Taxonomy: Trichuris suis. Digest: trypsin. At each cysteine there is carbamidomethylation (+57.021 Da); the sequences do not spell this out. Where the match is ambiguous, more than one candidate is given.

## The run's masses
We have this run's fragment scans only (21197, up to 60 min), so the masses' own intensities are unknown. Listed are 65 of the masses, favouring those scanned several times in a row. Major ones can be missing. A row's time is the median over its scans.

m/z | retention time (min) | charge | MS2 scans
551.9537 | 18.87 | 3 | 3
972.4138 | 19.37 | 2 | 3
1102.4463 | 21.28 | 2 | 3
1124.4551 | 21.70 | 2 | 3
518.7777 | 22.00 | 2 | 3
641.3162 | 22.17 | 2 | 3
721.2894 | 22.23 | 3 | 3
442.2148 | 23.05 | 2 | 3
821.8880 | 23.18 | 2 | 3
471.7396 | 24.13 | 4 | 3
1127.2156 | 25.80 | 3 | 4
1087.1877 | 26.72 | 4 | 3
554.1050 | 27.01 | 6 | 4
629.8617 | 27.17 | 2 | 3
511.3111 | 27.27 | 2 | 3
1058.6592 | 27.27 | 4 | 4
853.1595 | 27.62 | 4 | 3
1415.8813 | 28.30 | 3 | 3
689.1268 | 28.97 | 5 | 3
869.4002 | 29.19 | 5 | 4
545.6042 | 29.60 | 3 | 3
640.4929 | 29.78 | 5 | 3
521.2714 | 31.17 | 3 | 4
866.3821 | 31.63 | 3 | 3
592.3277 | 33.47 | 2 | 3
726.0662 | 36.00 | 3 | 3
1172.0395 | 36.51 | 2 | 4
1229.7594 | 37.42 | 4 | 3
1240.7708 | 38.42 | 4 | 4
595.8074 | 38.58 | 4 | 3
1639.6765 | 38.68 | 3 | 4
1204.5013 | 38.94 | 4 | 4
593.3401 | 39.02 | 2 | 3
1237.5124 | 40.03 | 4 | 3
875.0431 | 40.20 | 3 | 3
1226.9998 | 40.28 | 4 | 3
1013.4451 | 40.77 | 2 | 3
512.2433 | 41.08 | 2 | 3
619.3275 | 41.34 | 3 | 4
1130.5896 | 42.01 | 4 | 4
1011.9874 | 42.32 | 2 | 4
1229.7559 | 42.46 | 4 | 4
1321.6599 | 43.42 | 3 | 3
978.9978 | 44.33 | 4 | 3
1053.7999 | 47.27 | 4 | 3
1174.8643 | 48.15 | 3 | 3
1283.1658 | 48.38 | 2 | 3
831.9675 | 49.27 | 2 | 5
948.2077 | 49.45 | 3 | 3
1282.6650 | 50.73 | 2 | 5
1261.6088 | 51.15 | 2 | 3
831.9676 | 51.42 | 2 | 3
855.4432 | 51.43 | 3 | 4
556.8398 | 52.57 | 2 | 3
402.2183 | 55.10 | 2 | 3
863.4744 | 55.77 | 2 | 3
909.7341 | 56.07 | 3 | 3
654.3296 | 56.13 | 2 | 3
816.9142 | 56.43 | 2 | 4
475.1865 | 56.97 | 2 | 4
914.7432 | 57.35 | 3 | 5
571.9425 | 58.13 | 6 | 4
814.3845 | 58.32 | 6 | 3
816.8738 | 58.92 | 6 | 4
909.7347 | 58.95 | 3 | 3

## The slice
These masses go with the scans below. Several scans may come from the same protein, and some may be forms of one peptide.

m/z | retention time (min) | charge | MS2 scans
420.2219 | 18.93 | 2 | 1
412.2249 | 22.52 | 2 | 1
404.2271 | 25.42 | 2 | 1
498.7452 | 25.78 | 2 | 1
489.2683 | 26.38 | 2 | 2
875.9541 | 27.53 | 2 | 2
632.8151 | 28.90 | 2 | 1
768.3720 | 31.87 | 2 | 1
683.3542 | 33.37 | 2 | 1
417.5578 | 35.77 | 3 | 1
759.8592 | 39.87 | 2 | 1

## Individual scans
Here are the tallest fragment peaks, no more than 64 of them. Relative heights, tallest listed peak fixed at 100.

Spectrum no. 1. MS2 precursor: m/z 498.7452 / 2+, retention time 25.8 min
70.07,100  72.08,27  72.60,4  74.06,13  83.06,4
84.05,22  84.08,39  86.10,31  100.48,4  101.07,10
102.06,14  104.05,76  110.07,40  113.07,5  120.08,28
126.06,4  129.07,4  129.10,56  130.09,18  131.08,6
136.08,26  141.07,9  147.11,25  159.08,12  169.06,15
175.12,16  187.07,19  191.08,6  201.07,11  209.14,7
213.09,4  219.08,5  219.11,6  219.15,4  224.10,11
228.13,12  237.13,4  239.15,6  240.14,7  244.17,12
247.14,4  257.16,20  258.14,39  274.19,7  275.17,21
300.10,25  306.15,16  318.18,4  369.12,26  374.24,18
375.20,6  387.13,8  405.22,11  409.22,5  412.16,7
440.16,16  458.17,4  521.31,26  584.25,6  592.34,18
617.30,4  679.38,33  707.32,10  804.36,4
Peak annotations: 147.11 y1 | 275.17 y2 | 374.24 y3 | 521.31 y4 | 592.34 y5 | 679.38 y6 | 187.07 b2 | 129.10 y1-H2O | 130.09 y1-NH3 | 257.16 y2-H2O | 258.14 y2-NH3 | 169.06 b2-H2O | 300.10 b3-H2O | 387.13 b4-H2O | 458.17 b5-H2O | 102.06 a1 | 159.08 a2 | 191.08 MS-CO internal | 201.07 MS-H2O internal | 219.08 MS internal | 219.11 AF internal | 219.15 FV-CO internal | 228.13 VQ internal | 247.14 FV internal | 306.15 SAF internal | 318.18 AFV internal | 375.20 FVQ internal | 405.22 SAFV internal | 72.08 imm V | 84.05 imm E-H2O | 84.08 imm K-NH3 | 101.07 imm Q | 104.05 imm M | 120.08 imm F
Candidate: EGMSAFVQK, probability 0.99
Source protein: Probable enoyl-CoA hydratase, mitochondrial (M513_03598, A0A085MEA0)

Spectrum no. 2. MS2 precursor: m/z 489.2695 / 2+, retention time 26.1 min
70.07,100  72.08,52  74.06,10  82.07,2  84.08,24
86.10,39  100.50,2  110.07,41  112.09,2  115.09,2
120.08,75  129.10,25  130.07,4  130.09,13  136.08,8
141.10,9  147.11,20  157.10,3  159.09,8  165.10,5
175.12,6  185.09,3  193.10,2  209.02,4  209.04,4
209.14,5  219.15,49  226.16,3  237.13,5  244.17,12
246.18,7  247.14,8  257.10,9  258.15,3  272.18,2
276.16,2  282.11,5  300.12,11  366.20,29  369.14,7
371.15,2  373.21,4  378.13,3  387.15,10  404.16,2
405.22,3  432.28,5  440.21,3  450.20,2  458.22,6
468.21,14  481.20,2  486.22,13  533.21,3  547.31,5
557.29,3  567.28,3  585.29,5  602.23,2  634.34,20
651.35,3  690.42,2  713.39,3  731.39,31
Peak annotations: 147.11 y1 | 246.18 y2 | 432.28 y4 | 547.31 y5 | 634.34 y6 | 731.39 y7 | 366.20 y7++ | 247.14 b2 | 129.10 y1-H2O | 130.09 y1-NH3 | 713.39 y7-H2O | 219.15 a2 | 157.10 PS-CO internal | 185.09 PS internal | 282.11 PSD-H2O internal | 300.12 PSD internal | 387.15 PSDS internal | 486.22 PSDSV internal | 585.29 PSDSVV internal | 70.07 imm P | 72.08 imm V | 84.08 imm K-NH3 | 120.08 imm F
Candidate: VFPSDSVVK, probability 0.99
Source protein: Probable enoyl-CoA hydratase, mitochondrial (M513_03598, A0A085MEA0)

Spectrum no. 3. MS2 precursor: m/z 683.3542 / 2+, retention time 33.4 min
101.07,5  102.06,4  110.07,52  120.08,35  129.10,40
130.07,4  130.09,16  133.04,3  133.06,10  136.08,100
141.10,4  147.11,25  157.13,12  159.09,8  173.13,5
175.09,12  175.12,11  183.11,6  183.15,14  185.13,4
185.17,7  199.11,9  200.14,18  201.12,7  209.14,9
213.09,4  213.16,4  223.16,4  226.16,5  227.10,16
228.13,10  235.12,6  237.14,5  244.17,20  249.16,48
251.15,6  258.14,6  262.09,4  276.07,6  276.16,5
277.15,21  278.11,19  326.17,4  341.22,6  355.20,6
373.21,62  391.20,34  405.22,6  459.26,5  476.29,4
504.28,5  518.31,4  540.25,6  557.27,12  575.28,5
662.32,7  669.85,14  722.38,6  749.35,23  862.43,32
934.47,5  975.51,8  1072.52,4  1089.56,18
Peak annotations: no assignments
Candidate: unknown

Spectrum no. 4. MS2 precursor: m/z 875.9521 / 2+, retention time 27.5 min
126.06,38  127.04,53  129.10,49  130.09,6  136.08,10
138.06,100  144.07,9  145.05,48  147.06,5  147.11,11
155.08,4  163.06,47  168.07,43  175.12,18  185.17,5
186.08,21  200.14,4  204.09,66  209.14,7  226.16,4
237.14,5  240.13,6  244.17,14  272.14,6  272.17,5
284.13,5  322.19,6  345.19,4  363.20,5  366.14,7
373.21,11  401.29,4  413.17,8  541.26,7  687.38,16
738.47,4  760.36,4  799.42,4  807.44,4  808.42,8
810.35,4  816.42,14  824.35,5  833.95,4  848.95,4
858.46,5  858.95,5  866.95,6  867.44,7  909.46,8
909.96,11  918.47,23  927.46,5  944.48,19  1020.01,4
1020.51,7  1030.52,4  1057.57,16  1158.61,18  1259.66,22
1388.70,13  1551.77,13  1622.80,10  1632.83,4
Peak annotations: 175.12 y1 | 687.38 y6 | 816.42 y7 | 944.48 y8 | 1057.57 y9 | 1158.61 y10 | 1259.66 y11 | 1388.70 y12 | 1551.77 y13 | 1622.80 y14 | 200.14 b2 | 363.20 b3 | 927.46 y8-NH3 | 345.19 b3-H2O | 866.95 precursor-H2O++ | 867.44 precursor-NH3++ | 136.08 imm Y
Candidate: KAYETTLQEGLNVER, probability 0.99
Source protein: Probable enoyl-CoA hydratase, mitochondrial (M513_03598, A0A085MEA0)

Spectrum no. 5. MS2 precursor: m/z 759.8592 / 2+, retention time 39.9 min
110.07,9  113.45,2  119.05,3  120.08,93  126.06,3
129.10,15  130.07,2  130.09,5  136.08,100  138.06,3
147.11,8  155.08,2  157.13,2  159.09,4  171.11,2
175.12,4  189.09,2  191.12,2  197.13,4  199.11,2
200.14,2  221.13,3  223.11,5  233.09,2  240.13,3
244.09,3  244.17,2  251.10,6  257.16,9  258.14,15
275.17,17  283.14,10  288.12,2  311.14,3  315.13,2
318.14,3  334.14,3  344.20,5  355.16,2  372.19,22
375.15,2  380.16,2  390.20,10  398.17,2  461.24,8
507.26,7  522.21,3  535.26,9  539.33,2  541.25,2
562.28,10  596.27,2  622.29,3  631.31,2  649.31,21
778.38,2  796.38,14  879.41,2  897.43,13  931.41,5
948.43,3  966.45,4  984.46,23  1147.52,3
Peak annotations: 147.11 y1 | 275.17 y2 | 390.20 y3 | 461.24 y4 | 562.28 y5 | 649.31 y6 | 796.38 y7 | 897.43 y8 | 984.46 y9 | 1147.52 y10 | 372.19 b3 | 535.26 b4 | 622.29 b5 | 129.10 y1-H2O | 130.09 y1-NH3 | 257.16 y2-H2O | 258.14 y2-NH3 | 631.31 y6-H2O | 778.38 y7-H2O | 966.45 y9-H2O | 355.16 b3-NH3 | 197.13 a2 | 344.20 a3 | 507.26 a4 | 189.09 ST internal | 223.11 YS-CO internal | 233.09 YS-H2O internal | 244.09 DQ internal | 251.10 YS internal | 283.14 FY-CO internal | 288.12 TAD internal | 311.14 FY internal | 315.13 ADQ internal | 375.15 STAD internal | 380.16 FYS-H2O internal | 398.17 FYS internal | 120.08 imm F | 136.08 imm Y
Candidate: [-17.0265]-QLFYSTFSTADQK, probability 0.99
Source protein: Probable enoyl-CoA hydratase, mitochondrial (M513_03598, A0A085MEA0)

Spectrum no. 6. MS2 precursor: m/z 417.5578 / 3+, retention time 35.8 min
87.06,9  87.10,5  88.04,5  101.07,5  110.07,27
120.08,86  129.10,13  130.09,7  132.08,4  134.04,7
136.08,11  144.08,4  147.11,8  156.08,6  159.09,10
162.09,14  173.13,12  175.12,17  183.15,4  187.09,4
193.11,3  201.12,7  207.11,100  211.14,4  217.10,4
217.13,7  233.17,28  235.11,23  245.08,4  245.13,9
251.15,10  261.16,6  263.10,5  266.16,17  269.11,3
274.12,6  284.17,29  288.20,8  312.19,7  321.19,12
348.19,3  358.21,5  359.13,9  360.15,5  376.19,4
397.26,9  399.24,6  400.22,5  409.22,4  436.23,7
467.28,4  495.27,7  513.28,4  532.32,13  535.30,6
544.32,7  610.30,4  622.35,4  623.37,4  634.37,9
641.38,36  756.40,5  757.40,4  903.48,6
Peak annotations: 147.11 y1 | 284.17 y2 | 397.26 y3 | 544.32 y4 | 641.38 y5 | 321.19 y5++ | 756.40 y6 | 903.48 y7 | 235.11 b2 | 348.19 b3 | 129.10 y1-H2O | 130.09 y1-NH3 | 266.16 y2-H2O | 217.10 b2-H2O | 207.11 a2 | 217.13 PF-CO internal | 233.17 FI-CO internal | 245.13 PF internal | 251.15 IH internal | 261.16 FI internal | 263.10 FD internal | 358.21 PFI internal | 376.19 IFD internal | 495.27 PFIH internal | 88.04 imm D | 110.07 imm H | 120.08 imm F
Candidate: SFIFDPFIHK, probability 0.99
Source protein: Oligomycin sensitivity conferral protein (M513_01934, A0A085NJC0)

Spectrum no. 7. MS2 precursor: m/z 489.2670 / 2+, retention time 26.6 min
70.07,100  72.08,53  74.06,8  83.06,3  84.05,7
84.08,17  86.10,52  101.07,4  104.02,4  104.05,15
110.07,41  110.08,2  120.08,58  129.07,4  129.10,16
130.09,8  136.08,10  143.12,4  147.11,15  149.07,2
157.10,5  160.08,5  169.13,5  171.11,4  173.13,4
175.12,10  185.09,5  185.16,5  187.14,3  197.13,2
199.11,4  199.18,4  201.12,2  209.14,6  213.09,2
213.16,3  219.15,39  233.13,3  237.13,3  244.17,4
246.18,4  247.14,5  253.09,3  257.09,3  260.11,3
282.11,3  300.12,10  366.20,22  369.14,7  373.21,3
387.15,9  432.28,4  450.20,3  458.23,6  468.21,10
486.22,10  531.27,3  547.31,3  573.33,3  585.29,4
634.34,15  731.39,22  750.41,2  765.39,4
The same precursor as scan 2. The peaks in common include that scan's b2, y1, y2, y4, y5, y6, y7 and y7++.
Peak annotations: 147.11 y1 | 246.18 y2 | 432.28 y4 | 547.31 y5 | 634.34 y6 | 731.39 y7 | 366.20 y7++ | 247.14 b2 | 129.10 y1-H2O | 130.09 y1-NH3 | 219.15 a2 | 157.10 PS-CO internal | 185.09 PS internal | 282.11 PSD-H2O internal | 300.12 PSD internal | 387.15 PSDS internal | 486.22 PSDSV internal | 585.29 PSDSVV internal | 70.07 imm P | 72.08 imm V | 84.08 imm K-NH3 | 120.08 imm F
Candidate: VFPSDSVVK, probability 0.99
Source protein: Probable enoyl-CoA hydratase, mitochondrial (M513_03598, A0A085MEA0)

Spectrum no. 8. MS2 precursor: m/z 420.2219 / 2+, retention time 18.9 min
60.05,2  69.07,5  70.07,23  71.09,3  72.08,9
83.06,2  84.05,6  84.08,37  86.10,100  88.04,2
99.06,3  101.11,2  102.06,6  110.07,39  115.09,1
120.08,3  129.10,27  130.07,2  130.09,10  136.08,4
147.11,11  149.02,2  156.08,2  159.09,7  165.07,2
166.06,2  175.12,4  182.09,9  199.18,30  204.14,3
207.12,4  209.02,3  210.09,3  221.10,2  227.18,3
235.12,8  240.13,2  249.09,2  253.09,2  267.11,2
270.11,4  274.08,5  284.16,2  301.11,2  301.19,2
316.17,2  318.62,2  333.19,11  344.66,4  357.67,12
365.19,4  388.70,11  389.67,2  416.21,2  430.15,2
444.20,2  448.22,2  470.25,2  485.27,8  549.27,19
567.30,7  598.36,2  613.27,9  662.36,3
Peak annotations: 147.11 y1 | 365.19 y3 | 613.27 y5 | 227.18 b2 | 129.10 y1-H2O | 130.09 y1-NH3 | 301.19 y3-CH4SO | 448.22 y4-CH4SO | 549.27 y5-CH4SO | 199.18 a2 | 84.08 imm K-NH3 | 86.10 imm L/I | 101.11 imm K
Candidate: IITM[+15.9949]M[+15.9949]AK, probability 0.90
Source protein: Probable enoyl-CoA hydratase, mitochondrial (M513_03598, A0A085MEA0)

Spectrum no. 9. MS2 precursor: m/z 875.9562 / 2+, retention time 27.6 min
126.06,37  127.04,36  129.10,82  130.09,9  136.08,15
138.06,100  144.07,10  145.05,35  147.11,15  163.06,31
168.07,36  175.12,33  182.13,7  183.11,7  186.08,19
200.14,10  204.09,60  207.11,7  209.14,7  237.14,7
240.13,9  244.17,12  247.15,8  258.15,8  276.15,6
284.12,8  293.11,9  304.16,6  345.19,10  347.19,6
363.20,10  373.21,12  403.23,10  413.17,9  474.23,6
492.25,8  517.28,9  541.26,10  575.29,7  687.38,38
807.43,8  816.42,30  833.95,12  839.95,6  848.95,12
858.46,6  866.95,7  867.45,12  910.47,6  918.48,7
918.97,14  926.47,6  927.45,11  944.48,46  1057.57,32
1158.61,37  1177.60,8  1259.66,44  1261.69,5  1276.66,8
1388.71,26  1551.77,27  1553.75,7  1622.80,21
Same precursor as scan 4 and at about the same time. The peaks in common include that scan's y7, y8, y9, y10, y11, y12, y13 and y14.
Peak annotations: 175.12 y1 | 304.16 y2 | 403.23 y3 | 517.28 y4 | 687.38 y6 | 816.42 y7 | 944.48 y8 | 1057.57 y9 | 1158.61 y10 | 1259.66 y11 | 1388.71 y12 | 1551.77 y13 | 1622.80 y14 | 200.14 b2 | 363.20 b3 | 492.25 b4 | 807.43 b7 | 926.47 y8-H2O | 927.45 y8-NH3 | 182.13 b2-H2O | 183.11 b2-NH3 | 345.19 b3-H2O | 474.23 b4-H2O | 575.29 b5-H2O | 866.95 precursor-H2O++ | 867.45 precursor-NH3++ | 293.11 YE internal | 136.08 imm Y
Candidate: KAYETTLQEGLNVER, probability 0.99
Source protein: Probable enoyl-CoA hydratase, mitochondrial (M513_03598, A0A085MEA0)

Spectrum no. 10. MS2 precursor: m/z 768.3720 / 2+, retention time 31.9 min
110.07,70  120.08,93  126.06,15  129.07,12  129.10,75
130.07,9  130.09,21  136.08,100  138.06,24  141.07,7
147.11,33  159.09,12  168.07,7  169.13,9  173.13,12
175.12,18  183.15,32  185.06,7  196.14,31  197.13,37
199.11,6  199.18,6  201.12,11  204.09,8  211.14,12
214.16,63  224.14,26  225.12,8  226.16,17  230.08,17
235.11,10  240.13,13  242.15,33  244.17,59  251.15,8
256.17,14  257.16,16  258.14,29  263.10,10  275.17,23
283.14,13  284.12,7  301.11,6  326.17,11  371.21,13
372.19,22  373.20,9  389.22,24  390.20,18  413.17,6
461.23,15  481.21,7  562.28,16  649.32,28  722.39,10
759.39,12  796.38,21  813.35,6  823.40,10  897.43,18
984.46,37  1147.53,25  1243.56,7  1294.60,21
Relative to scan 5, this peptide measures about 17.03 Da heavier. The peaks in common include scan 5's y3, y4, y5, y6, y7, y8, y9 and y10. Shifted by that mass: scan 5's b3 to 389.22.
Peak annotations: 147.11 y1 | 275.17 y2 | 390.20 y3 | 461.23 y4 | 562.28 y5 | 649.32 y6 | 796.38 y7 | 897.43 y8 | 984.46 y9 | 1147.53 y10 | 1294.60 y11 | 242.15 b2 | 389.22 b3 | 129.10 y1-H2O | 130.09 y1-NH3 | 257.16 y2-H2O | 258.14 y2-NH3 | 224.14 b2-H2O | 225.12 b2-NH3 | 371.21 b3-H2O | 372.19 b3-NH3 | 1243.56 b11-H2O | 214.16 a2 | 235.11 FS internal | 120.08 imm F | 136.08 imm Y
Candidate: QLFYSTFSTADQK, probability 0.99
Source protein: Probable enoyl-CoA hydratase, mitochondrial (M513_03598, A0A085MEA0)

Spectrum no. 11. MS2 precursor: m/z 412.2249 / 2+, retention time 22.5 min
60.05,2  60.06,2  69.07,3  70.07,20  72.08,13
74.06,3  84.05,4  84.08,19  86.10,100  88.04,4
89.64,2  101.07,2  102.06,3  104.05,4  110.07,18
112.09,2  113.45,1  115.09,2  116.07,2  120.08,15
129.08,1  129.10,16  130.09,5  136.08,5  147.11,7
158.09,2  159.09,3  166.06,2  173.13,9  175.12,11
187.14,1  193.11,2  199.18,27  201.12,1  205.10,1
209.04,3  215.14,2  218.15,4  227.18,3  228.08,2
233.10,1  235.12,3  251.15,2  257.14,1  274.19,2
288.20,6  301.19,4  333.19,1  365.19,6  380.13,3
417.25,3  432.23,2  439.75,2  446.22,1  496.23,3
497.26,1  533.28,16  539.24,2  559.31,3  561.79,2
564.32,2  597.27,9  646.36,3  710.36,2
Against scan 8, this peptide measures about 15.99 Da lighter. The peaks in common include scan 8's b2, y1 and y3. Shifted by that mass: scan 8's y5 to 597.27.
Peak annotations: 147.11 y1 | 218.15 y2 | 365.19 y3 | 496.23 y4 | 597.27 y5 | 710.36 y6 | 227.18 b2 | 129.10 y1-H2O | 130.09 y1-NH3 | 201.12 y2-NH3 | 301.19 y3-CH4SO | 432.23 y4-CH4SO | 533.28 y5-CH4SO | 646.36 y6-CH4SO | 199.18 a2 | 187.14 IT-CO internal | 205.10 TM-CO internal | 215.14 IT internal | 233.10 TM internal | 380.13 TMM[+15.9949] internal | 74.06 imm T | 84.08 imm K-NH3 | 86.10 imm L/I | 104.05 imm M
Candidate: IITMM[+15.9949]AK, probability 0.95
Source protein: Probable enoyl-CoA hydratase, mitochondrial (M513_03598, A0A085MEA0)

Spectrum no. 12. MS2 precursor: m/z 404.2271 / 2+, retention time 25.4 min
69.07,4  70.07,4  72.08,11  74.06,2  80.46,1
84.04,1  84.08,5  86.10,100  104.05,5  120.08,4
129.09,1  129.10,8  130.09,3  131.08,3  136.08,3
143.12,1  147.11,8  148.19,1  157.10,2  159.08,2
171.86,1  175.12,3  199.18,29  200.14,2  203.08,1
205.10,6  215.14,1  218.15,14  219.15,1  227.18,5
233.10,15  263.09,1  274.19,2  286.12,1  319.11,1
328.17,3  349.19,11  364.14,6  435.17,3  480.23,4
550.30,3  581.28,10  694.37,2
Relative to scan 11, this peptide measures about 16.00 Da lighter. The peaks in common include that scan's b2, y1 and y2. Moved by the same mass: scan 11's y3 to 349.19, y4 to 480.23, y5 to 581.28, y6 to 694.37.
Peak annotations: 147.11 y1 | 218.15 y2 | 349.19 y3 | 480.23 y4 | 581.28 y5 | 694.37 y6 | 227.18 b2 | 129.10 y1-H2O | 130.09 y1-NH3 | 200.14 y2-H2O | 199.18 a2 | 203.08 MA internal | 205.10 TM-CO internal | 215.14 IT internal | 233.10 TM internal | 263.09 MM internal | 364.14 TMM internal | 435.17 TMMA internal | 74.06 imm T | 84.08 imm K-NH3 | 86.10 imm L/I | 104.05 imm M
Candidate: IITMMAK, probability 0.99
Source protein: Probable enoyl-CoA hydratase, mitochondrial (M513_03598, A0A085MEA0)

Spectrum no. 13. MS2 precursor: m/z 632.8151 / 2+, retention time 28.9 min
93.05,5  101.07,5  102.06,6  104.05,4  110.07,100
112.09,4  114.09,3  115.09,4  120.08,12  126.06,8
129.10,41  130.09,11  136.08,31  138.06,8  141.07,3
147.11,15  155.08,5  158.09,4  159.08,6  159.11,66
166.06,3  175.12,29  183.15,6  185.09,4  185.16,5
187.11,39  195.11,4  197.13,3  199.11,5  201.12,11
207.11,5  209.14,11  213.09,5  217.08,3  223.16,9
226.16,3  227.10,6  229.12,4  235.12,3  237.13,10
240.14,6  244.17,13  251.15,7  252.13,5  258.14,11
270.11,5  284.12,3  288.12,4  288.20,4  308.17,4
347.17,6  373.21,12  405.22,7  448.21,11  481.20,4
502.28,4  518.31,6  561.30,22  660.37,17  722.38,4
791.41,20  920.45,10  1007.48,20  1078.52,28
Peak annotations: 175.12 y1 | 347.17 y3 | 448.21 y4 | 561.30 y5 | 660.37 y6 | 791.41 y7 | 920.45 y8 | 1007.48 y9 | 1078.52 y10 | 187.11 b2 | 258.14 b3 | 158.09 y1-NH3 | 240.14 b3-H2O | 159.11 a2 | 270.11 ASE-H2O internal | 288.12 ASE internal | 102.06 imm E | 104.05 imm M | 112.09 imm R-NH3
Candidate: SVASEMVLTGN[+0.9840]R, probability 0.98
Source protein: Probable enoyl-CoA hydratase, mitochondrial (M513_03598, A0A085MEA0)

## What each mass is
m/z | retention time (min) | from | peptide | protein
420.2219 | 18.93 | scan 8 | IITM[+15.9949]M[+15.9949]AK | Probable enoyl-CoA hydratase, mitochondrial (A0A085MEA0)
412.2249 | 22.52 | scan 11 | IITMM[+15.9949]AK | Probable enoyl-CoA hydratase, mitochondrial (A0A085MEA0)
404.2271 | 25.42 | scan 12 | IITMMAK | Probable enoyl-CoA hydratase, mitochondrial (A0A085MEA0)
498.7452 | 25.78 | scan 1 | EGMSAFVQK | Probable enoyl-CoA hydratase, mitochondrial (A0A085MEA0)
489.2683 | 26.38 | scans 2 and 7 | VFPSDSVVK | Probable enoyl-CoA hydratase, mitochondrial (A0A085MEA0)
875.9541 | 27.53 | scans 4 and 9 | KAYETTLQEGLNVER | Probable enoyl-CoA hydratase, mitochondrial (A0A085MEA0)
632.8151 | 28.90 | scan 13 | SVASEMVLTGN[+0.9840]R | Probable enoyl-CoA hydratase, mitochondrial (A0A085MEA0)
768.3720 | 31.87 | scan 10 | QLFYSTFSTADQK | Probable enoyl-CoA hydratase, mitochondrial (A0A085MEA0)
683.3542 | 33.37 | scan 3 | no label | -
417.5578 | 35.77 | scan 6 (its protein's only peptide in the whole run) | SFIFDPFIHK | Oligomycin sensitivity conferral protein (A0A085NJC0) (rests on one peptide)
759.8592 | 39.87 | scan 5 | [-17.0265]-QLFYSTFSTADQK | Probable enoyl-CoA hydratase, mitochondrial (A0A085MEA0)

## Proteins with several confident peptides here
- Scans 1, 2, 4, 5, 7, 8, 9, 10, 11, 12 and 13: 6 peptides of Probable enoyl-CoA hydratase, mitochondrial (M513_03598, A0A085MEA0). These scans cover residues 174-185, 200-208, 223-229 and 234-270 of its 278 residues.